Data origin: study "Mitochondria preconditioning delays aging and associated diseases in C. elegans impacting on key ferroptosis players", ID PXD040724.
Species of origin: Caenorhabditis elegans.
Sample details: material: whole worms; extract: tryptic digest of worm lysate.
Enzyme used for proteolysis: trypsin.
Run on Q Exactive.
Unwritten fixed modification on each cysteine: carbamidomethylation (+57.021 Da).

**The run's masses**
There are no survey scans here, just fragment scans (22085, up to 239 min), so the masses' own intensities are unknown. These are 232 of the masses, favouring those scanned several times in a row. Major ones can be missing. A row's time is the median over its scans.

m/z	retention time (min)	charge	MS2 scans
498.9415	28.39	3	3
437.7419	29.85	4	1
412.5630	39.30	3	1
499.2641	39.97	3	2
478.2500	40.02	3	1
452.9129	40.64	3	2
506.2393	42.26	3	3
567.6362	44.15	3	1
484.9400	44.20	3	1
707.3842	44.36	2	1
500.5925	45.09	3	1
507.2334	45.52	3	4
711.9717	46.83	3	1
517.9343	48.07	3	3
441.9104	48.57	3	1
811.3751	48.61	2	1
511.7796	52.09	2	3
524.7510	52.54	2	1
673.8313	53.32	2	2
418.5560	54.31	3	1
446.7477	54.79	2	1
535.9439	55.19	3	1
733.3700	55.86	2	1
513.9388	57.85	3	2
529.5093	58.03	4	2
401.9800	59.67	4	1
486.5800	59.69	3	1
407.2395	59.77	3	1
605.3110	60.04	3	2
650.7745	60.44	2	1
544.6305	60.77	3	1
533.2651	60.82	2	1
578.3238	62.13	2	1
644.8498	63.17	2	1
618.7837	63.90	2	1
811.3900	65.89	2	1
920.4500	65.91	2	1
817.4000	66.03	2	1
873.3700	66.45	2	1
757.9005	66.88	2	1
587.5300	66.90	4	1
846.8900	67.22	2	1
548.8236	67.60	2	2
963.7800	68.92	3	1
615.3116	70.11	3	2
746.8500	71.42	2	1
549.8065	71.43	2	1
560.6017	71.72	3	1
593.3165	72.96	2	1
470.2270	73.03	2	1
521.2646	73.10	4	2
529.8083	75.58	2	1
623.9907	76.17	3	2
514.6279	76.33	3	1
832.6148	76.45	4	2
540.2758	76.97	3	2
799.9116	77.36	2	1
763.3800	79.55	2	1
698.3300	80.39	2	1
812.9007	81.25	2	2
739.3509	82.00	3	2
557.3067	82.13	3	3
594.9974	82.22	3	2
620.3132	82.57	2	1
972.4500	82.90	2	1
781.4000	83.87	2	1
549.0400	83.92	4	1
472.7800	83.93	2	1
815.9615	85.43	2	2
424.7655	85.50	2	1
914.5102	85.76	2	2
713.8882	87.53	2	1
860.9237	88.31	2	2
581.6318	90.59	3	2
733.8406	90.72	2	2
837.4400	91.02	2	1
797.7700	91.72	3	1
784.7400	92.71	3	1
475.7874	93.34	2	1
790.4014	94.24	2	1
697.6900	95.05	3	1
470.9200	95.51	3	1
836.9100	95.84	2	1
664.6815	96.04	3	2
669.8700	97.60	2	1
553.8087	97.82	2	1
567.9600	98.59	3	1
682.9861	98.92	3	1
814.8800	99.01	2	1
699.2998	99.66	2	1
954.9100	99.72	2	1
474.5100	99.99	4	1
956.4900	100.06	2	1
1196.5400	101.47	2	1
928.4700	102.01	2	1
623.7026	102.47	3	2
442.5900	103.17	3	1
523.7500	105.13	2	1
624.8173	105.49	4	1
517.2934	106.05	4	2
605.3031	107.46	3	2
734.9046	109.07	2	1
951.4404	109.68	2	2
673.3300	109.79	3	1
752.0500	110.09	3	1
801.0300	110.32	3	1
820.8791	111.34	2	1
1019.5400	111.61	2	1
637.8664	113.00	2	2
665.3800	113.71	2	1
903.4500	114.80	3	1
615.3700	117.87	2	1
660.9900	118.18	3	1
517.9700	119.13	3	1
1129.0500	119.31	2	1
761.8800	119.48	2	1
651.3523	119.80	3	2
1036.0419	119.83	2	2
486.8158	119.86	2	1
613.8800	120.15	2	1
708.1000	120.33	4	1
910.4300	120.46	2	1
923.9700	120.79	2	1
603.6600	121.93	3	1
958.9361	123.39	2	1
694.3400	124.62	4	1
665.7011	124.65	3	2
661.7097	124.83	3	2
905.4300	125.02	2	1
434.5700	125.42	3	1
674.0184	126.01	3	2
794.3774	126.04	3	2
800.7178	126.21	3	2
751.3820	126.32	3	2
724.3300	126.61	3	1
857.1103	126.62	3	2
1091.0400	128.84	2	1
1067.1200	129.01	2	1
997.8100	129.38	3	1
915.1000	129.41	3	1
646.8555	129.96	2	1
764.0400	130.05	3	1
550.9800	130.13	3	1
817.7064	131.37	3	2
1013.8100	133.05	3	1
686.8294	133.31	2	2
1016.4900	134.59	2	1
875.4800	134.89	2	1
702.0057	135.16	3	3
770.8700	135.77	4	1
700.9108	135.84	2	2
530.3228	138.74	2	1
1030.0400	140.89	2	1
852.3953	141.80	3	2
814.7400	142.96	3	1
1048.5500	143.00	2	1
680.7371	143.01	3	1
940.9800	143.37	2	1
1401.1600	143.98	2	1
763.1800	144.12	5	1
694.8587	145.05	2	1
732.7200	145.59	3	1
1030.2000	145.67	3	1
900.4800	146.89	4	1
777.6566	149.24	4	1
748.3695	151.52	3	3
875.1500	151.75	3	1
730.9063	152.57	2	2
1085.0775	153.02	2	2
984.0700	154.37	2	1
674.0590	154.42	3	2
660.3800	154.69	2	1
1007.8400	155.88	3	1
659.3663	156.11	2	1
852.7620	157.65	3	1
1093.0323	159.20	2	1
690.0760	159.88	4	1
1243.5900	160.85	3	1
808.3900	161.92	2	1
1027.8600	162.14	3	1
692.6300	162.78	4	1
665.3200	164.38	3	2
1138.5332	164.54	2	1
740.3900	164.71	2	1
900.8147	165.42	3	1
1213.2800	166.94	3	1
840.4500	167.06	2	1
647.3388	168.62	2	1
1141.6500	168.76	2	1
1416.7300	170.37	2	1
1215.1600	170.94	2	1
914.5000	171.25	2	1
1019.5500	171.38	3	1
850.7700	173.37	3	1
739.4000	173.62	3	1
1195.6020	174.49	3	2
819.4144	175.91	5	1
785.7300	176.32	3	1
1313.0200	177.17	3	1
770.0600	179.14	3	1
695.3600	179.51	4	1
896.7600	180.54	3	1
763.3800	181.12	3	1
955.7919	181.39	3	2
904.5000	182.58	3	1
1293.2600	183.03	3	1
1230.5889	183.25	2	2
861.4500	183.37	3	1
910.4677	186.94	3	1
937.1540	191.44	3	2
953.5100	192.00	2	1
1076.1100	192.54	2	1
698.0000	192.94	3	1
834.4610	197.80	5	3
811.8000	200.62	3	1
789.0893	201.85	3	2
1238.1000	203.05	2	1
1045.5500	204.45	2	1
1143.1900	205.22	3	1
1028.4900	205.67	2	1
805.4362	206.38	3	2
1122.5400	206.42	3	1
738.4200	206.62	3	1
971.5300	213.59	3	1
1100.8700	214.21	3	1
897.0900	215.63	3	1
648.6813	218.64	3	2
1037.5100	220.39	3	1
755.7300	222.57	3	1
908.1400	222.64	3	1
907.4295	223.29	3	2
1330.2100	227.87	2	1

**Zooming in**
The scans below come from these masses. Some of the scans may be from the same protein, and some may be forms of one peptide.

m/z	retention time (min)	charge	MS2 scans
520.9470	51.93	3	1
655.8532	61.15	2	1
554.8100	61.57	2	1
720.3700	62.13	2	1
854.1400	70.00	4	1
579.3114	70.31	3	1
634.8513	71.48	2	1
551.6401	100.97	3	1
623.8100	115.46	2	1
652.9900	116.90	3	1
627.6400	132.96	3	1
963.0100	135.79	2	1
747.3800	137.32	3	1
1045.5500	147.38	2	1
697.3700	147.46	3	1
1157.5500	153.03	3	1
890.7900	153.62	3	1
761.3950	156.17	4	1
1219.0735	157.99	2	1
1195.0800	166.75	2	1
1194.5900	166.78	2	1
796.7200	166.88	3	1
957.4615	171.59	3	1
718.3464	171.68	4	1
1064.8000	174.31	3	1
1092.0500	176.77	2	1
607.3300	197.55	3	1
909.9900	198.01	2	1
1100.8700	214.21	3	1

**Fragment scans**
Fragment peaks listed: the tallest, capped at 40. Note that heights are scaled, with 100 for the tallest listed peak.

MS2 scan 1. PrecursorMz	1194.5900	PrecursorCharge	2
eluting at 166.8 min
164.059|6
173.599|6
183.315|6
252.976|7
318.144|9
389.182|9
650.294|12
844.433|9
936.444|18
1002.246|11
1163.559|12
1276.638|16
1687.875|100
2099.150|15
Best hit: TFSAYMPSQVLQVGELMTTER 60% / none of these 40%
Ions assigned:
164.059|6 [?]
173.599|6 [?]
183.315|6 [?]
252.976|7 [?]
318.144|9 [b3-H2O]
389.182|9 [b4-H2O]
650.294|12 [?]
844.433|9 [y15++]
936.444|18 [y8]
1002.246|11 [?]
1163.559|12 [y10]
1276.638|16 [y11]
1687.875|100 [y15]
2099.150|15 [?]

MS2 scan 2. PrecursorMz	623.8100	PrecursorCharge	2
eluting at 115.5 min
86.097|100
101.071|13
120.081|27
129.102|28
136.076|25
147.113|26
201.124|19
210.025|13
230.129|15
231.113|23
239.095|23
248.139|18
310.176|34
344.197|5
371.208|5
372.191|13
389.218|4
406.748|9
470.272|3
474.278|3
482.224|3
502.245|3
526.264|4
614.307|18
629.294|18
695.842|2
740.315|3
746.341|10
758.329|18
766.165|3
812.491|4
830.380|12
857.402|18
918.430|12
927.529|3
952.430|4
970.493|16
Best hit: QFLVEFGDYK selected as M+1 99%
Ions assigned:
86.097|100 [Imm-L/I]
101.071|13 [a1]
120.081|27 [Imm-F]
129.102|28 [y1-H2O]
136.076|25 [Imm-Y]
147.113|26 [y1]
201.124|19 [?]
210.025|13 [?]
230.129|15 [?]
231.113|23 [?]
239.095|23 [?]
248.139|18 [a2]
310.176|34 [y2]
344.197|5 [?]
371.208|5 [b3-H2O]
372.191|13 [b3-NH3]
389.218|4 [b3]
406.748|9 [?]
470.272|3 [b4-H2O]
474.278|3 [?]
482.224|3 [y4]
502.245|3 [?]
526.264|4 [?]
614.307|18 [precursor-H2O++]
629.294|18 [y5]
695.842|2 [?]
740.315|3 [?]
746.341|10 [?]
758.329|18 [y6]
766.165|3 [?]
812.491|4 [?]
830.380|12 [?]
857.402|18 [y7]
918.430|12 [b8-H2O]
927.529|3 [?]
952.430|4 [?]
970.493|16 [y8]

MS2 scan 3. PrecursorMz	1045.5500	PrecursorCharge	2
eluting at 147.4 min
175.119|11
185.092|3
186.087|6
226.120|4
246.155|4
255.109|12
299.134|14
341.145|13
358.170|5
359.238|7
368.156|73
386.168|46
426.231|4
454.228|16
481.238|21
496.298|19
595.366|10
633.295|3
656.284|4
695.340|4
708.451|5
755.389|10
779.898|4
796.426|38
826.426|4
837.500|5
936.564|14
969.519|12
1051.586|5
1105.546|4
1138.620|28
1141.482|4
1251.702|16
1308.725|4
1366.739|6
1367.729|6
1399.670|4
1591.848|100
Best hit: (+42.01)-AANSLPQDISDVELVHLAR 99%
Ions assigned:
175.119|11 [y1]
185.092|3 [b2]
186.087|6 [int AN]
226.120|4 [int PQ]
246.155|4 [y2]
255.109|12 [?]
299.134|14 [b3]
341.145|13 [int PQD]
358.170|5 [a4]
359.238|7 [y3]
368.156|73 [b4-H2O]
386.168|46 [b4]
426.231|4 [int SLPQ]
454.228|16 [int LPQD]
481.238|21 [b5-H2O]
496.298|19 [y4]
595.366|10 [y5]
633.295|3 [?]
656.284|4 [int PQDISD]
695.340|4 [?]
708.451|5 [y6]
755.389|10 [?]
779.898|4 [?]
796.426|38 [y14++]
826.426|4 [?]
837.500|5 [y7]
936.564|14 [y8]
969.519|12 [?]
1051.586|5 [y9]
1105.546|4 [?]
1138.620|28 [y10]
1141.482|4 [?]
1251.702|16 [y11]
1308.725|4 [?]
1366.739|6 [y12]
1367.729|6 [?]
1399.670|4 [?]
1591.848|100 [y14]

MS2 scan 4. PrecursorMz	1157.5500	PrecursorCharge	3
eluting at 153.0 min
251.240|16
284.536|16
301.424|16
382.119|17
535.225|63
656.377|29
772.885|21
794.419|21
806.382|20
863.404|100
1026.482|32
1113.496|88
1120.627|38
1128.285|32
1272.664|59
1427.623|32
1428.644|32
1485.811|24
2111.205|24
Best hit: FPVGAALLTESGEIVQGCNVENASYGGTICAER selected as M+1 70% / FPVGAALLTESGEIVQGCN(+0.98)VENASYGGTICAER 15% / none of these 15%
Ions assigned for the first candidate:
251.240|16 [?]
284.536|16 [?]
301.424|16 [?]
382.119|17 [?]
535.225|63 [y4]
656.377|29 [b7]
772.885|21 [?]
794.419|21 [?]
806.382|20 [y7]
863.404|100 [y8]
1026.482|32 [y9]
1113.496|88 [y10]
1120.627|38 [?]
1128.285|32 [?]
1272.664|59 [b13]
1427.623|32 [y13]
1428.644|32 [?]
1485.811|24 [?]
2111.205|24 [?]

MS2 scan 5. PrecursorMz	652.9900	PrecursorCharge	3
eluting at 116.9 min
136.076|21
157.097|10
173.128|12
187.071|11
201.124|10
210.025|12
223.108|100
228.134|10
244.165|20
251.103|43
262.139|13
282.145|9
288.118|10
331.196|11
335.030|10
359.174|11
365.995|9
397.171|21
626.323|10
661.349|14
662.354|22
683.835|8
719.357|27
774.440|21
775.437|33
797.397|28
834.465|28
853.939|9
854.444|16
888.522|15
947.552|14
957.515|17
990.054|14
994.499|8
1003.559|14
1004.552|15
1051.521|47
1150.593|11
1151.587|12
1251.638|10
Best hit: SYLGVADTVGSDFKWSPK 90%
Ions assigned:
136.076|21 [Imm-Y]
157.097|10 [y3-H2O++]
173.128|12 [int TV-CO]
187.071|11 [int AD]
201.124|10 [int TV]
210.025|12 [?]
223.108|100 [a2]
228.134|10 [int GVA]
244.165|20 [y2]
251.103|43 [b2]
262.139|13 [?]
282.145|9 [?]
288.118|10 [int ADT]
331.196|11 [y3]
335.030|10 [?]
359.174|11 [?]
365.995|9 [?]
397.171|21 [?]
626.323|10 [y11++]
661.349|14 [?]
662.354|22 [?]
683.835|8 [y12++]
719.357|27 [y13++]
774.440|21 [?]
775.437|33 [?]
797.397|28 [y15++]
834.465|28 [?]
853.939|9 [y16++]
854.444|16 [y16++ isotope]
888.522|15 [?]
947.552|14 [?]
957.515|17 [?]
990.054|14 [?]
994.499|8 [y8]
1003.559|14 [?]
1004.552|15 [?]
1051.521|47 [y9]
1150.593|11 [y10]
1151.587|12 [y10 isotope]
1251.638|10 [y11]

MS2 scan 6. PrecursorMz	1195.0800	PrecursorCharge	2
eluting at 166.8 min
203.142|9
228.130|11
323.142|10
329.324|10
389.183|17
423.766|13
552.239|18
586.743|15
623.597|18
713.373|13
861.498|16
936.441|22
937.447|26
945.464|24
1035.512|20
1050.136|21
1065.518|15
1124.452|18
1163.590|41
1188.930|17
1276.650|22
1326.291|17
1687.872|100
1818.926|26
Best hit: TFSAYMPSQVLQVGELMTTER selected as M+1 90%
Ions assigned:
203.142|9 [?]
228.130|11 [?]
323.142|10 [?]
329.324|10 [?]
389.183|17 [b4-H2O]
423.766|13 [?]
552.239|18 [b5-H2O]
586.743|15 [?]
623.597|18 [?]
713.373|13 [?]
861.498|16 [?]
936.441|22 [y8]
937.447|26 [y8 isotope]
945.464|24 [?]
1035.512|20 [y9]
1050.136|21 [?]
1065.518|15 [?]
1124.452|18 [?]
1163.590|41 [y10]
1188.930|17 [?]
1276.650|22 [y11]
1326.291|17 [?]
1687.872|100 [y15]
1818.926|26 [y16]

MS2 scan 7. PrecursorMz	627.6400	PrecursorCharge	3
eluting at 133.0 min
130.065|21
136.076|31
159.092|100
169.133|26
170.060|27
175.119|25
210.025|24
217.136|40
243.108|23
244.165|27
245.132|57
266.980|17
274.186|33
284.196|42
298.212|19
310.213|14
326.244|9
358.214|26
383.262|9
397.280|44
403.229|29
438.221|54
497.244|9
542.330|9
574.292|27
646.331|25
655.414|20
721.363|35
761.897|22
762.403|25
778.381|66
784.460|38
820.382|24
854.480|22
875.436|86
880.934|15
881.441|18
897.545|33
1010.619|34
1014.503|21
Best hit: not identified

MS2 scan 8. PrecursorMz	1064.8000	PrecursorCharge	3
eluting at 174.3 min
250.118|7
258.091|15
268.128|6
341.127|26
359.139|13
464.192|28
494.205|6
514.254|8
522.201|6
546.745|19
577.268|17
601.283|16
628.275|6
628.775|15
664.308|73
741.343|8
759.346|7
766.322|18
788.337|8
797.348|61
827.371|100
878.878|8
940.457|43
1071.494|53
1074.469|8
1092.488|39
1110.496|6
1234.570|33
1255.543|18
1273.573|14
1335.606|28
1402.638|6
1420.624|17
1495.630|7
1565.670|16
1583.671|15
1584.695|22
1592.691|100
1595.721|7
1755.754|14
Best hit: SPSSLESASYTYFYP(+15.99)CTYMLYSICER selected as M+1 99%
Ions assigned:
250.118|7 [?]
258.091|15 [?]
268.128|6 [?]
341.127|26 [?]
359.139|13 [?]
464.192|28 [y3]
494.205|6 [?]
514.254|8 [int PSSLE]
522.201|6 [?]
546.745|19 [?]
577.268|17 [y4]
601.283|16 [b6]
628.275|6 [?]
628.775|15 [?]
664.308|73 [y5]
741.343|8 [b8-H2O]
759.346|7 [b8]
766.322|18 [?]
788.337|8 [?]
797.348|61 [?]
827.371|100 [y6]
878.878|8 [?]
940.457|43 [y7]
1071.494|53 [y8]
1074.469|8 [?]
1092.488|39 [b11-H2O]
1110.496|6 [b11]
1234.570|33 [y9]
1255.543|18 [b12-H2O]
1273.573|14 [b12]
1335.606|28 [y10]
1402.638|6 [?]
1420.624|17 [b13]
1495.630|7 [y11]
1565.670|16 [b14-H2O]
1583.671|15 [b14]
1584.695|22 [?]
1592.691|100 [?]
1595.721|7 [?]
1755.754|14 [?]

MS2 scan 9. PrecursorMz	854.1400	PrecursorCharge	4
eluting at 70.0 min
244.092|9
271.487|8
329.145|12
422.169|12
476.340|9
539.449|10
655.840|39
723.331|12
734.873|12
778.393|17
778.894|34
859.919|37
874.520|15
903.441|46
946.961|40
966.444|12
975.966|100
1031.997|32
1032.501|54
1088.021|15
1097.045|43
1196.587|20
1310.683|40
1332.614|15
Best hit: NEDSFASSGQAQELGSSYSGTPSHDGTVNSLRK 90%
Ions assigned:
244.092|9 [b2]
271.487|8 [?]
329.145|12 [int AQE]
422.169|12 [?]
476.340|9 [?]
539.449|10 [?]
655.840|39 [y12++]
723.331|12 [?]
734.873|12 [y14++]
778.393|17 [y15++]
778.894|34 [?]
859.919|37 [y16++]
874.520|15 [y8]
903.441|46 [y17++]
946.961|40 [y18++]
966.444|12 [?]
975.966|100 [?]
1031.997|32 [y20++]
1032.501|54 [y20++ isotope]
1088.021|15 [y21-NH3++]
1097.045|43 [?]
1196.587|20 [y11-NH3]
1310.683|40 [y12]
1332.614|15 [?]

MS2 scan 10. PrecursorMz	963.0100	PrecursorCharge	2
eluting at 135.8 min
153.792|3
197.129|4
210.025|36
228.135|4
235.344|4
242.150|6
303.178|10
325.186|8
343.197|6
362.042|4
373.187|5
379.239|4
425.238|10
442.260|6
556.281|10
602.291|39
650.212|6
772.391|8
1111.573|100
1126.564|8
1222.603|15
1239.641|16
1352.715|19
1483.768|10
Best hit: QITVMLQPLEGIPSDAGR 99%
Ions assigned:
153.792|3 [?]
197.129|4 [?]
210.025|36 [?]
228.135|4 [?]
235.344|4 [?]
242.150|6 [b2]
303.178|10 [y3]
325.186|8 [b3-H2O]
343.197|6 [b3]
362.042|4 [?]
373.187|5 [?]
379.239|4 [?]
425.238|10 [b4-NH3]
442.260|6 [b4]
556.281|10 [y11++]
602.291|39 [y6]
650.212|6 [?]
772.391|8 [y8]
1111.573|100 [y11]
1126.564|8 [?]
1222.603|15 [y12-NH3]
1239.641|16 [y12]
1352.715|19 [y13]
1483.768|10 [y14]

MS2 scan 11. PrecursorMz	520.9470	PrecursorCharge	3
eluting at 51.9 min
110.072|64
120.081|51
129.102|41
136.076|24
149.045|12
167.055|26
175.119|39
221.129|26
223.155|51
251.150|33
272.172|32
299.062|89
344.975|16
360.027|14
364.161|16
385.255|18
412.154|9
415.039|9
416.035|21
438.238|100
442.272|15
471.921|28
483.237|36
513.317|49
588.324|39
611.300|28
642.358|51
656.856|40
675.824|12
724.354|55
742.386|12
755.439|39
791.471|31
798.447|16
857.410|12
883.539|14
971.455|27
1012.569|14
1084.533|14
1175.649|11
Best hit: FTHYEKLEQLPR 99%
Ions assigned:
110.072|64 [Imm-H]
120.081|51 [Imm-F]
129.102|41 [?]
136.076|24 [Imm-Y]
149.045|12 [?]
167.055|26 [?]
175.119|39 [y1]
221.129|26 [a2]
223.155|51 [?]
251.150|33 [?]
272.172|32 [y2]
299.062|89 [?]
344.975|16 [?]
360.027|14 [?]
364.161|16 [?]
385.255|18 [y3]
412.154|9 [?]
415.039|9 [?]
416.035|21 [?]
438.238|100 [y10+++]
442.272|15 [y7++]
471.921|28 [y11+++]
483.237|36 [?]
513.317|49 [y4]
588.324|39 [y9++]
611.300|28 [?]
642.358|51 [y5]
656.856|40 [y10++]
675.824|12 [?]
724.354|55 [?]
742.386|12 [?]
755.439|39 [y6]
791.471|31 [?]
798.447|16 [?]
857.410|12 [?]
883.539|14 [y7]
971.455|27 [?]
1012.569|14 [y8]
1084.533|14 [?]
1175.649|11 [y9]

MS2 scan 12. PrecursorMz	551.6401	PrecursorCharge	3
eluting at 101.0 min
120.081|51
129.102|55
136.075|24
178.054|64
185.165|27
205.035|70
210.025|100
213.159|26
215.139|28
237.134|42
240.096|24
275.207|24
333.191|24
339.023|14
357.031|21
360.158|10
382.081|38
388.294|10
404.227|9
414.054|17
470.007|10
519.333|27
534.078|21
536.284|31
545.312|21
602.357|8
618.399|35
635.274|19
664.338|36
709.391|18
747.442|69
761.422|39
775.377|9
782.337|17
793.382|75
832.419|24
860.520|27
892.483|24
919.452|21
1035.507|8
Best hit: VHGLEQEIEVMLKK 99%
Ions assigned:
120.081|51 [?]
129.102|55 [y1-H2O]
136.075|24 [?]
178.054|64 [?]
185.165|27 [?]
205.035|70 [?]
210.025|100 [?]
213.159|26 [?]
215.139|28 [?]
237.134|42 [b2]
240.096|24 [?]
275.207|24 [y2]
333.191|24 [?]
339.023|14 [?]
357.031|21 [?]
360.158|10 [int EVM]
382.081|38 [?]
388.294|10 [y3]
404.227|9 [?]
414.054|17 [?]
470.007|10 [?]
519.333|27 [y4]
534.078|21 [?]
536.284|31 [b5]
545.312|21 [?]
602.357|8 [?]
618.399|35 [y5]
635.274|19 [?]
664.338|36 [b6]
709.391|18 [?]
747.442|69 [y6]
761.422|39 [?]
775.377|9 [b7-H2O]
782.337|17 [?]
793.382|75 [b7]
832.419|24 [?]
860.520|27 [y7]
892.483|24 [?]
919.452|21 [?]
1035.507|8 [b9]

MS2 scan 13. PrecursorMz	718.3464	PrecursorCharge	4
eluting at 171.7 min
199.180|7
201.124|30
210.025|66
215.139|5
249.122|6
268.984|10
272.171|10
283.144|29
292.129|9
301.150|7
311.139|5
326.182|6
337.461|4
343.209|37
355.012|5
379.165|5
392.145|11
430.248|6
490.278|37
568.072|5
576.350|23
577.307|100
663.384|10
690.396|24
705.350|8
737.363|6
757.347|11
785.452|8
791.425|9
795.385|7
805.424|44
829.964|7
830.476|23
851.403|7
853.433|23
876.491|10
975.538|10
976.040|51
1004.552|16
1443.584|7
Best hit: LTFYNWDYKDLGTTAFEDISFPAR 90%
Ions assigned:
199.180|7 [?]
201.124|30 [?]
210.025|66 [?]
215.139|5 [b2]
249.122|6 [?]
268.984|10 [?]
272.171|10 [?]
283.144|29 [?]
292.129|9 [?]
301.150|7 [?]
311.139|5 [?]
326.182|6 [y3-NH3]
337.461|4 [?]
343.209|37 [y3]
355.012|5 [?]
379.165|5 [?]
392.145|11 [int FED]
430.248|6 [?]
490.278|37 [y4]
568.072|5 [?]
576.350|23 [?]
577.307|100 [y5]
663.384|10 [?]
690.396|24 [y6]
705.350|8 [?]
737.363|6 [?]
757.347|11 [?]
785.452|8 [?]
791.425|9 [?]
795.385|7 [?]
805.424|44 [y7]
829.964|7 [?]
830.476|23 [?]
851.403|7 [b14-NH3++]
853.433|23 [?]
876.491|10 [?]
975.538|10 [?]
976.040|51 [?]
1004.552|16 [?]
1443.584|7 [?]

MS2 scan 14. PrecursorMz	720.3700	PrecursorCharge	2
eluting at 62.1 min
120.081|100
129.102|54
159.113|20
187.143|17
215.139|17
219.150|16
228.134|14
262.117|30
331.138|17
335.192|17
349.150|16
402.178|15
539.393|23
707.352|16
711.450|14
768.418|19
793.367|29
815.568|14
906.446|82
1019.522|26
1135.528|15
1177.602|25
Best hit: unidentified

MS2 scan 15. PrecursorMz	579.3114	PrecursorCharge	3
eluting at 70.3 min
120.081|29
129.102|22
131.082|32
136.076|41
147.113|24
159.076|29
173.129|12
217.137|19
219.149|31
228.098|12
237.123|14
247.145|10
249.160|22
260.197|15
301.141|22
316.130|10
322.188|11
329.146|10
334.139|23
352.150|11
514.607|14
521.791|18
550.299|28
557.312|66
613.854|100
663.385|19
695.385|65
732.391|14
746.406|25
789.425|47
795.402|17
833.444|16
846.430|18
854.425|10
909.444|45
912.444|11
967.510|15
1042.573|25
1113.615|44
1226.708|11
Best hit: ASSTYIATNRPWQIK 99%
Ions assigned:
120.081|29 [?]
129.102|22 [y1-H2O]
131.082|32 [a2]
136.076|41 [Imm-Y]
147.113|24 [y1]
159.076|29 [b2]
173.129|12 [?]
217.137|19 [?]
219.149|31 [?]
228.098|12 [b3-H2O]
237.123|14 [?]
247.145|10 [?]
249.160|22 [?]
260.197|15 [y2]
301.141|22 [?]
316.130|10 [?]
322.188|11 [?]
329.146|10 [b4-H2O]
334.139|23 [int STY-H2O]
352.150|11 [int STY]
514.607|14 [?]
521.791|18 [y8++]
550.299|28 [?]
557.312|66 [y9++]
613.854|100 [y10++]
663.385|19 [?]
695.385|65 [y11++]
732.391|14 [?]
746.406|25 [?]
789.425|47 [y13++]
795.402|17 [?]
833.444|16 [?]
846.430|18 [?]
854.425|10 [?]
909.444|45 [?]
912.444|11 [?]
967.510|15 [?]
1042.573|25 [y8]
1113.615|44 [y9]
1226.708|11 [y10]

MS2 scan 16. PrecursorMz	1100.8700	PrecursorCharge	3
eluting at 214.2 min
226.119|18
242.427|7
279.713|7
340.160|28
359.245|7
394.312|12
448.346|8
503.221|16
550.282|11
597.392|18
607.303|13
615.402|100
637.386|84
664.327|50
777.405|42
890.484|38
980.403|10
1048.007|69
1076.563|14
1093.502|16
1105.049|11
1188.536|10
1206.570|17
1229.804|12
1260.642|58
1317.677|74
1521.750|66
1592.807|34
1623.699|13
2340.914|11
Best hit: IDTNSCLFAAIPQNYAGFGPSWILGGPFMR 90%
Ions assigned:
226.119|18 [int PQ]
242.427|7 [?]
279.713|7 [?]
340.160|28 [int PQN]
359.245|7 [?]
394.312|12 [?]
448.346|8 [?]
503.221|16 [int PQNY]
550.282|11 [y4]
597.392|18 [?]
607.303|13 [y5]
615.402|100 [?]
637.386|84 [?]
664.327|50 [y6]
777.405|42 [y7]
890.484|38 [y8]
980.403|10 [?]
1048.007|69 [y19++]
1076.563|14 [y9]
1093.502|16 [b10]
1105.049|11 [?]
1188.536|10 [?]
1206.570|17 [b11]
1229.804|12 [?]
1260.642|58 [y11]
1317.677|74 [y12]
1521.750|66 [y14]
1592.807|34 [y15]
1623.699|13 [?]
2340.914|11 [?]

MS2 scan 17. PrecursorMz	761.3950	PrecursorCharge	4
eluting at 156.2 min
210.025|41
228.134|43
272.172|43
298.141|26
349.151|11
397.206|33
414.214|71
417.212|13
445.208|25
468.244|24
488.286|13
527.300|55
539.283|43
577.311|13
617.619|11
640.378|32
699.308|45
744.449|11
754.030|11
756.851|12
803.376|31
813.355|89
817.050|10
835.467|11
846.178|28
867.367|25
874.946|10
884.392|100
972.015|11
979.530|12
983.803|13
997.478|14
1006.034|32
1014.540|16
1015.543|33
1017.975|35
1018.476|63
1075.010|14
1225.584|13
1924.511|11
Best hit: INWLIKPYKPLFN(+0.98)GWSSLANCAASYK 55% / INWLIKPYKPLFNGWSSLANCAASYK selected as M+1 30%
Ions assigned for the first candidate:
210.025|41 [?]
228.134|43 [b2]
272.172|43 [?]
298.141|26 [?]
349.151|11 [?]
397.206|33 [y3]
414.214|71 [b3]
417.212|13 [?]
445.208|25 [?]
468.244|24 [y4]
488.286|13 [?]
527.300|55 [b4]
539.283|43 [y5]
577.311|13 [?]
617.619|11 [?]
640.378|32 [b5]
699.308|45 [y6]
744.449|11 [?]
754.030|11 [?]
756.851|12 [?]
803.376|31 [?]
813.355|89 [y7]
817.050|10 [?]
835.467|11 [?]
846.178|28 [?]
867.367|25 [y8-NH3]
874.946|10 [?]
884.392|100 [y8]
972.015|11 [?]
979.530|12 [?]
983.803|13 [?]
997.478|14 [y9]
1006.034|32 [?]
1014.540|16 [b17-H2O++]
1015.543|33 [?]
1017.975|35 [?]
1018.476|63 [?]
1075.010|14 [?]
1225.584|13 [?]
1924.511|11 [?]

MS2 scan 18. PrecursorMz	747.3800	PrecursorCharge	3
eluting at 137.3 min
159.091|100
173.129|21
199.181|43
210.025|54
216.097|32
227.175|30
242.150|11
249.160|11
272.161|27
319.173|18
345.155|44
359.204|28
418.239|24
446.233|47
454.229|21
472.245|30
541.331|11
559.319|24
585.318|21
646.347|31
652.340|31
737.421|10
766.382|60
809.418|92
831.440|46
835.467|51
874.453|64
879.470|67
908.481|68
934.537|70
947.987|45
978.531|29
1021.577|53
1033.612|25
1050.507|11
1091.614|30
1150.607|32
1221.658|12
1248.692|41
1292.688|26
Best hit: TGWFSGPGDDKLVINSFVSGR selected as M+1 90%
Ions assigned:
159.091|100 [Imm-W]
173.129|21 [?]
199.181|43 [?]
210.025|54 [?]
216.097|32 [?]
227.175|30 [?]
242.150|11 [?]
249.160|11 [?]
272.161|27 [?]
319.173|18 [y3]
345.155|44 [b3]
359.204|28 [?]
418.239|24 [y4]
446.233|47 [?]
454.229|21 [?]
472.245|30 [?]
541.331|11 [?]
559.319|24 [?]
585.318|21 [?]
646.347|31 [?]
652.340|31 [y6]
737.421|10 [?]
766.382|60 [y7]
809.418|92 [?]
831.440|46 [?]
835.467|51 [?]
874.453|64 [y17++]
879.470|67 [y8]
908.481|68 [?]
934.537|70 [?]
947.987|45 [y18++]
978.531|29 [y9]
1021.577|53 [?]
1033.612|25 [?]
1050.507|11 [?]
1091.614|30 [y10]
1150.607|32 [?]
1221.658|12 [?]
1248.692|41 [?]
1292.688|26 [?]

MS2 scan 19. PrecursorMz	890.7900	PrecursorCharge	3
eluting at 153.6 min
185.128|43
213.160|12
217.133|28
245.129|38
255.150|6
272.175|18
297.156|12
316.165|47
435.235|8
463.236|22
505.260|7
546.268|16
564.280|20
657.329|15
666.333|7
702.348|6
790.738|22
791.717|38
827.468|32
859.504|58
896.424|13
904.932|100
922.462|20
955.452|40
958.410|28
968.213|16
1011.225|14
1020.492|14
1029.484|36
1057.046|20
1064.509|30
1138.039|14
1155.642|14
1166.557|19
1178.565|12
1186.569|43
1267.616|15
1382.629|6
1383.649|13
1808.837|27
Best hit: ALLPFAFTPESLDTFEQEKASEAK selected as M+1 90%
Ions assigned:
185.128|43 [b2]
213.160|12 [?]
217.133|28 [?]
245.129|38 [?]
255.150|6 [?]
272.175|18 [?]
297.156|12 [?]
316.165|47 [int PFA]
435.235|8 [?]
463.236|22 [int PFAF]
505.260|7 [y5]
546.268|16 [?]
564.280|20 [int PFAFT]
657.329|15 [?]
666.333|7 [?]
702.348|6 [?]
790.738|22 [?]
791.717|38 [?]
827.468|32 [?]
859.504|58 [?]
896.424|13 [y16-NH3++]
904.932|100 [y16++]
922.462|20 [?]
955.452|40 [y17++]
958.410|28 [?]
968.213|16 [?]
1011.225|14 [?]
1020.492|14 [y18-NH3++]
1029.484|36 [?]
1057.046|20 [?]
1064.509|30 [y19++]
1138.039|14 [y20++]
1155.642|14 [?]
1166.557|19 [y10]
1178.565|12 [?]
1186.569|43 [y21++]
1267.616|15 [y11]
1382.629|6 [y12]
1383.649|13 [?]
1808.837|27 [y16]

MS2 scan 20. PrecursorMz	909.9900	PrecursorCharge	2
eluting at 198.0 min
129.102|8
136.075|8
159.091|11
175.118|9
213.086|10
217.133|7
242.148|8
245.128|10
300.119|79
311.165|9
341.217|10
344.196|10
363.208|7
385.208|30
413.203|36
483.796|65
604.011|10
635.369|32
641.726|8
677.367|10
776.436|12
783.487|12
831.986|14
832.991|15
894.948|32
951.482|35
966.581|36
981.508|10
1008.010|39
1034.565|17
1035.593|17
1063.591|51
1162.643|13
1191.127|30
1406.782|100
Best hit: SPDLPFVSSIVGGLFAGR 90%
Ions assigned:
129.102|8 [?]
136.075|8 [?]
159.091|11 [?]
175.118|9 [y1]
213.086|10 [?]
217.133|7 [?]
242.148|8 [?]
245.128|10 [?]
300.119|79 [b3]
311.165|9 [?]
341.217|10 [?]
344.196|10 [int PFV]
363.208|7 [?]
385.208|30 [a4]
413.203|36 [b4]
483.796|65 [?]
604.011|10 [?]
635.369|32 [?]
641.726|8 [?]
677.367|10 [y7]
776.436|12 [y8]
783.487|12 [?]
831.986|14 [?]
832.991|15 [?]
894.948|32 [?]
951.482|35 [?]
966.581|36 [?]
981.508|10 [?]
1008.010|39 [?]
1034.565|17 [?]
1035.593|17 [?]
1063.591|51 [y11]
1162.643|13 [y12]
1191.127|30 [?]
1406.782|100 [y14]

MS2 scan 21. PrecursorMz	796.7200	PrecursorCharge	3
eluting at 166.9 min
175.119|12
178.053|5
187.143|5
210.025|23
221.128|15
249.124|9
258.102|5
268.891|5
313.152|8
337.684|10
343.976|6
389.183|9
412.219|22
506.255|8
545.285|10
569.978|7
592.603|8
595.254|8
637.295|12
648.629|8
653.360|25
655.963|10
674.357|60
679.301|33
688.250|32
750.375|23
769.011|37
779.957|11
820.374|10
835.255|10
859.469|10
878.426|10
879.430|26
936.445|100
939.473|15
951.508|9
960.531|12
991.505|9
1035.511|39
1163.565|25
Best hit: TFSAYMPSQVLQVGELMTTER 99%
Ions assigned:
175.119|12 [y1]
178.053|5 [?]
187.143|5 [?]
210.025|23 [?]
221.128|15 [a2]
249.124|9 [b2]
258.102|5 [?]
268.891|5 [?]
313.152|8 [int PSQ]
337.684|10 [?]
343.976|6 [?]
389.183|9 [b4-H2O]
412.219|22 [int PSQV]
506.255|8 [y4]
545.285|10 [?]
569.978|7 [?]
592.603|8 [?]
595.254|8 [?]
637.295|12 [y5]
648.629|8 [?]
653.360|25 [int PSQVLQ]
655.963|10 [?]
674.357|60 [?]
679.301|33 [?]
688.250|32 [?]
750.375|23 [y6]
769.011|37 [?]
779.957|11 [?]
820.374|10 [?]
835.255|10 [?]
859.469|10 [?]
878.426|10 [?]
879.430|26 [y7]
936.445|100 [y8]
939.473|15 [?]
951.508|9 [?]
960.531|12 [?]
991.505|9 [y17++]
1035.511|39 [y9]
1163.565|25 [y10]

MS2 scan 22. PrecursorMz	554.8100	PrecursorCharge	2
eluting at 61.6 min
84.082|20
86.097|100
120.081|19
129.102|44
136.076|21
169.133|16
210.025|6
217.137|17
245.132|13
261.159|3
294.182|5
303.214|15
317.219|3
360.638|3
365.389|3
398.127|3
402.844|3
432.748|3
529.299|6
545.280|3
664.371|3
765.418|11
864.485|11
Best hit: LMVTFVDKR 99%
Ions assigned:
84.082|20 [Imm-K-NH3]
86.097|100 [Imm-L/I]
120.081|19 [Imm-F]
129.102|44 [?]
136.076|21 [?]
169.133|16 [?]
210.025|6 [?]
217.137|17 [a2]
245.132|13 [b2]
261.159|3 [?]
294.182|5 [?]
303.214|15 [y2]
317.219|3 [?]
360.638|3 [?]
365.389|3 [?]
398.127|3 [?]
402.844|3 [?]
432.748|3 [y7++]
529.299|6 [?]
545.280|3 [?]
664.371|3 [y5]
765.418|11 [y6]
864.485|11 [y7]

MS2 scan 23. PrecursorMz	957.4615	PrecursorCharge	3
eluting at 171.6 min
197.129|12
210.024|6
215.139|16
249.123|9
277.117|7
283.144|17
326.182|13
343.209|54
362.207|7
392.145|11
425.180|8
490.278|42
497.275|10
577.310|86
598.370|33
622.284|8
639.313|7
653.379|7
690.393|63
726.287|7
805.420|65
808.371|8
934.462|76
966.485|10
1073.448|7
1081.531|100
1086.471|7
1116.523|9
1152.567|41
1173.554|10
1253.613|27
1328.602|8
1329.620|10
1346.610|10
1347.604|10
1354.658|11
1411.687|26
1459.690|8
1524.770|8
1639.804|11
The same neutral mass as scan 13, at another charge and at about the same time. Recurring here: scan 13's b2, y3, y4, y5, y6 and y7.
Best hit: LTFYNWDYKDLGTTAFEDISFPAR 99%
Ions assigned:
197.129|12 [b2-H2O]
210.024|6 [?]
215.139|16 [b2]
249.123|9 [int TF]
277.117|7 [int FE]
283.144|17 [?]
326.182|13 [y3-NH3]
343.209|54 [y3]
362.207|7 [b3]
392.145|11 [int FED]
425.180|8 [int FYN]
490.278|42 [y4]
497.275|10 [?]
577.310|86 [y5]
598.370|33 [?]
622.284|8 [b5-NH3]
639.313|7 [b5]
653.379|7 [?]
690.393|63 [y6]
726.287|7 [?]
805.420|65 [y7]
808.371|8 [b6-NH3]
934.462|76 [y8]
966.485|10 [?]
1073.448|7 [?]
1081.531|100 [y9]
1086.471|7 [?]
1116.523|9 [y19++]
1152.567|41 [y10]
1173.554|10 [y20++]
1253.613|27 [y11]
1328.602|8 [?]
1329.620|10 [?]
1346.610|10 [b10]
1347.604|10 [b10 isotope]
1354.658|11 [y12]
1411.687|26 [y13]
1459.690|8 [b11]
1524.770|8 [y14]
1639.804|11 [y15]

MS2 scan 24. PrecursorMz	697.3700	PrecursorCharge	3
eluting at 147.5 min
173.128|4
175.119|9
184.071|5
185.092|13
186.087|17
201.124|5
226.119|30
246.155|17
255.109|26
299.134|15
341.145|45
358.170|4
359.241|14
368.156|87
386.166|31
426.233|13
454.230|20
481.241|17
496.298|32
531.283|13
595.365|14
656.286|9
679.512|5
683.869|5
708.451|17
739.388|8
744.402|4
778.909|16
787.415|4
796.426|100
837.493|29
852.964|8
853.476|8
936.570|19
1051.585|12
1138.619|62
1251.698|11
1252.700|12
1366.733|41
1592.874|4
Same neutral mass as scan 3, in a different charge state and at about the same time. The peaks in common include scan 3's y6, y7, y8, y9, y10, y11, y12 and y14++.
Best hit: (+42.01)-AANSLPQDISDVELVHLAR 99%
Ions assigned:
173.128|4 [int SL-CO]
175.119|9 [y1]
184.071|5 [?]
185.092|13 [b2]
186.087|17 [int AN]
201.124|5 [int SL]
226.119|30 [int PQ]
246.155|17 [y2]
255.109|26 [?]
299.134|15 [b3]
341.145|45 [int PQD]
358.170|4 [a4]
359.241|14 [y3]
368.156|87 [b4-H2O]
386.166|31 [b4]
426.233|13 [int SLPQ]
454.230|20 [int LPQD]
481.241|17 [b5-H2O]
496.298|32 [y4]
531.283|13 [?]
595.365|14 [y5]
656.286|9 [int PQDISD]
679.512|5 [?]
683.869|5 [y12++]
708.451|17 [y6]
739.388|8 [y13-NH3++]
744.402|4 [?]
778.909|16 [?]
787.415|4 [y14-H2O++]
796.426|100 [y14++]
837.493|29 [y7]
852.964|8 [y15++]
853.476|8 [?]
936.570|19 [y8]
1051.585|12 [y9]
1138.619|62 [y10]
1251.698|11 [y11]
1252.700|12 [y11 isotope]
1366.733|41 [y12]
1592.874|4 [?]

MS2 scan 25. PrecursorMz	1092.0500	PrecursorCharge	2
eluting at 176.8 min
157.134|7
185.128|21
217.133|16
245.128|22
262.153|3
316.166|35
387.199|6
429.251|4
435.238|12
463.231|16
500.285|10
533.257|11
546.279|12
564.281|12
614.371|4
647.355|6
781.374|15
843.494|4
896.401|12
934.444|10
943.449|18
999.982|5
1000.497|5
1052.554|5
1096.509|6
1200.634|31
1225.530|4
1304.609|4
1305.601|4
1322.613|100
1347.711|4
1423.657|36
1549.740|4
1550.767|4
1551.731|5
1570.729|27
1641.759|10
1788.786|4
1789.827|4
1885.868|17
Best hit: ALLPFAFTPESLDTFEQEK 99%
Ions assigned:
157.134|7 [a2]
185.128|21 [b2]
217.133|16 [int PF-CO]
245.128|22 [int PF]
262.153|3 [?]
316.166|35 [int PFA]
387.199|6 [?]
429.251|4 [int LPFA]
435.238|12 [?]
463.231|16 [int PFAF]
500.285|10 [?]
533.257|11 [y4]
546.279|12 [?]
564.281|12 [int PFAFT]
614.371|4 [?]
647.355|6 [?]
781.374|15 [y6]
843.494|4 [?]
896.401|12 [y7]
934.444|10 [y16-H2O++]
943.449|18 [y16++]
999.982|5 [y17++]
1000.497|5 [?]
1052.554|5 [?]
1096.509|6 [y9]
1200.634|31 [?]
1225.530|4 [?]
1304.609|4 [y11-H2O]
1305.601|4 [?]
1322.613|100 [y11]
1347.711|4 [?]
1423.657|36 [y12]
1549.740|4 [?]
1550.767|4 [?]
1551.731|5 [?]
1570.729|27 [y13]
1641.759|10 [y14]
1788.786|4 [?]
1789.827|4 [?]
1885.868|17 [y16]

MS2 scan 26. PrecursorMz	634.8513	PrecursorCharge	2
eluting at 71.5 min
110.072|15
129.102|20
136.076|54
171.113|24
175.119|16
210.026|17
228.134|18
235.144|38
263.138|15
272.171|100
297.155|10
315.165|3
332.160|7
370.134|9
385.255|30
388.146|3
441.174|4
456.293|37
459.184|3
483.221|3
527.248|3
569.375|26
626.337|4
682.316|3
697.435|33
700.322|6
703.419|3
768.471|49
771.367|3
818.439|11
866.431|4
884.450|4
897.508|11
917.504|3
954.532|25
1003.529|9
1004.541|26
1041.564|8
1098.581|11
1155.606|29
Best hit: IGGSGEAQLAIPR 99%
Ions assigned:
110.072|15 [?]
129.102|20 [?]
136.076|54 [?]
171.113|24 [b2]
175.119|16 [y1]
210.026|17 [?]
228.134|18 [b3]
235.144|38 [?]
263.138|15 [?]
272.171|100 [y2]
297.155|10 [b4-H2O]
315.165|3 [b4]
332.160|7 [?]
370.134|9 [?]
385.255|30 [y3]
388.146|3 [?]
441.174|4 [?]
456.293|37 [y4]
459.184|3 [?]
483.221|3 [b6-H2O]
527.248|3 [?]
569.375|26 [y5]
626.337|4 [precursor-NH3++]
682.316|3 [b8-H2O]
697.435|33 [y6]
700.322|6 [b8]
703.419|3 [?]
768.471|49 [y7]
771.367|3 [?]
818.439|11 [?]
866.431|4 [b10-H2O]
884.450|4 [b10]
897.508|11 [y8]
917.504|3 [?]
954.532|25 [y9]
1003.529|9 [?]
1004.541|26 [?]
1041.564|8 [y10]
1098.581|11 [y11]
1155.606|29 [y12]

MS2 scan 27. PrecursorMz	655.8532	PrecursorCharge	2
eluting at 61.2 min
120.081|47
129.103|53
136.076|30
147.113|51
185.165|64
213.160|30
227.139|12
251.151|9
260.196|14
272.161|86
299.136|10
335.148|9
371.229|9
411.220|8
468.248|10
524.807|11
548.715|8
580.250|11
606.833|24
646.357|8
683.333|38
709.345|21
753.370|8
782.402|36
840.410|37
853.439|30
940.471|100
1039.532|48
Best hit: SAIVSAVSQGYTK 99%
Ions assigned:
120.081|47 [?]
129.103|53 [y1-H2O]
136.076|30 [Imm-Y]
147.113|51 [y1]
185.165|64 [int IV-CO]
213.160|30 [int IV]
227.139|12 [?]
251.151|9 [?]
260.196|14 [?]
272.161|86 [b3]
299.136|10 [?]
335.148|9 [?]
371.229|9 [b4]
411.220|8 [y3]
468.248|10 [y4]
524.807|11 [?]
548.715|8 [?]
580.250|11 [?]
606.833|24 [?]
646.357|8 [?]
683.333|38 [y6]
709.345|21 [?]
753.370|8 [?]
782.402|36 [y7]
840.410|37 [?]
853.439|30 [y8]
940.471|100 [y9]
1039.532|48 [y10]

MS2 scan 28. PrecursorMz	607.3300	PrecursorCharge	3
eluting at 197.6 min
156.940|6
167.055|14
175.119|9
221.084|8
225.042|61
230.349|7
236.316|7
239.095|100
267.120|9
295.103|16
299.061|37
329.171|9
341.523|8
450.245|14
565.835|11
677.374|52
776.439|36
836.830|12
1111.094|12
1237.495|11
Best hit: SPDLPFVSSIVGGLFAGR selected as M+1 60% / none of these 40%
Ions assigned:
156.940|6 [?]
167.055|14 [?]
175.119|9 [y1]
221.084|8 [?]
225.042|61 [?]
230.349|7 [?]
236.316|7 [?]
239.095|100 [?]
267.120|9 [?]
295.103|16 [?]
299.061|37 [?]
329.171|9 [?]
341.523|8 [?]
450.245|14 [y4]
565.835|11 [?]
677.374|52 [y7]
776.439|36 [y8]
836.830|12 [?]
1111.094|12 [?]
1237.495|11 [?]

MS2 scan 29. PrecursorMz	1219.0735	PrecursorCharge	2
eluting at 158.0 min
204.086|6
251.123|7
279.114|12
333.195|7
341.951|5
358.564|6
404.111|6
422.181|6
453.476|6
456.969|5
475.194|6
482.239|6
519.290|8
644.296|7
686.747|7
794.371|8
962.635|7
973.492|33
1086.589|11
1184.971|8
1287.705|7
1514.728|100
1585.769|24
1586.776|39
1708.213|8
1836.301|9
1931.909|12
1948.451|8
Best hit: FMVQSCVAPSEDLPDLESVWK 90%
Ions assigned:
204.086|6 [?]
251.123|7 [a2]
279.114|12 [b2]
333.195|7 [y2]
341.951|5 [?]
358.564|6 [?]
404.111|6 [?]
422.181|6 [?]
453.476|6 [?]
456.969|5 [?]
475.194|6 [int VQSC]
482.239|6 [?]
519.290|8 [y4]
644.296|7 [?]
686.747|7 [?]
794.371|8 [?]
962.635|7 [?]
973.492|33 [y8]
1086.589|11 [y9]
1184.971|8 [?]
1287.705|7 [?]
1514.728|100 [y13]
1585.769|24 [y14]
1586.776|39 [y14 isotope]
1708.213|8 [?]
1836.301|9 [?]
1931.909|12 [y17]
1948.451|8 [?]

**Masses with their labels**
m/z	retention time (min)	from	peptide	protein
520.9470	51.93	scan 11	FTHYEKLEQLPR	clec-87
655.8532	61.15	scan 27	SAIVSAVSQGYTK	cdd-2
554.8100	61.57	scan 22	LMVTFVDKR	vpr-1
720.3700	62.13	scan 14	unknown	-
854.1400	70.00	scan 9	NEDSFASSGQAQELGSSYSGTPSHDGTVNSLRK	vpr-1
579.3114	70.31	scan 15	ASSTYIATNRPWQIK	asp-13
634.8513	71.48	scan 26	IGGSGEAQLAIPR	asp-13
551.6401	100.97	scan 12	VHGLEQEIEVMLKK	vpr-1
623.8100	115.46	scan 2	QFLVEFGDYK selected as M+1	cdd-2
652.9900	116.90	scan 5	SYLGVADTVGSDFKWSPK	asp-13
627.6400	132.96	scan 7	unknown	-
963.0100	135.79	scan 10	QITVMLQPLEGIPSDAGR	vpr-1
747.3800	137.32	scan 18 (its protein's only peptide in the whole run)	TGWFSGPGDDKLVINSFVSGR selected as M+1	lec-12 (rests on one peptide)
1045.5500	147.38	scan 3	(+42.01)-AANSLPQDISDVELVHLAR	cdd-2
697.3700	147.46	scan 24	(+42.01)-AANSLPQDISDVELVHLAR	cdd-2
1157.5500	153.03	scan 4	FPVGAALLTESGEIVQGCNVENASYGGTICAER selected as M+1 (uncertain)	cdd-2
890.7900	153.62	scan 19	ALLPFAFTPESLDTFEQEKASEAK selected as M+1	cdd-2
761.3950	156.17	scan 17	INWLIKPYKPLFN(+0.98)GWSSLANCAASYK (uncertain)	clec-87
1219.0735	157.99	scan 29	FMVQSCVAPSEDLPDLESVWK	vpr-1
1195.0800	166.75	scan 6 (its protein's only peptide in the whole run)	TFSAYMPSQVLQVGELMTTER selected as M+1	atg-18 (rests on one peptide)
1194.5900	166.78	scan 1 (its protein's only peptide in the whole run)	TFSAYMPSQVLQVGELMTTER (uncertain)	atg-18, if the peptide is right (rests on one peptide)
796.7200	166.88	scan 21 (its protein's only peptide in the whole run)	TFSAYMPSQVLQVGELMTTER	atg-18 (rests on one peptide)
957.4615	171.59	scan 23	LTFYNWDYKDLGTTAFEDISFPAR	clec-87
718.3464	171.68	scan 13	LTFYNWDYKDLGTTAFEDISFPAR	clec-87
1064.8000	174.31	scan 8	SPSSLESASYTYFYP(+15.99)CTYMLYSICER selected as M+1	clec-87
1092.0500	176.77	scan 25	ALLPFAFTPESLDTFEQEK	cdd-2
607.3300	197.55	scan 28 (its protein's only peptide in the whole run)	SPDLPFVSSIVGGLFAGR selected as M+1 (uncertain)	lec-12, if the peptide is right (rests on one peptide)
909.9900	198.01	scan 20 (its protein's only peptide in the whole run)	SPDLPFVSSIVGGLFAGR	lec-12 (rests on one peptide)
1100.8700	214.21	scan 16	IDTNSCLFAAIPQNYAGFGPSWILGGPFMR	asp-13

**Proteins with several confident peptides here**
- Scans 2, 3, 4, 19, 24, 25 and 27: 6 peptides of Cytidine deaminase (cdd-2, Q20628). These scans cover residues 2-20, 33-78, 100-109 and 127-150 of its 166 residues.
- Scans 5, 15, 16 and 26: 4 peptides of Peptidase A1 domain-containing protein (asp-13, Q22972). These scans cover residues 117-131, 148-178 and 340-369 of its 389 residues.
- Scans 8, 11, 13, 17 and 23: 4 peptides of C-type lectin domain-containing protein 87 (clec-87, Q9XVS3). These scans cover residues 51-74, 150-161 and 173-224 of its 233 residues.
- Scans 9, 10, 12, 22 and 29: 5 peptides of Major sperm protein (vpr-1, O44782). These scans cover residues 68-85, 88-108, 120-128, 143-175 and 191-204 of its 245 residues.
- Scans 18 and 20: 2 peptides of Galectin (lec-12, Q5ZR27). These scans cover residues 17-34 and 83-103 of its 340 residues. Scan 28 may belong here too.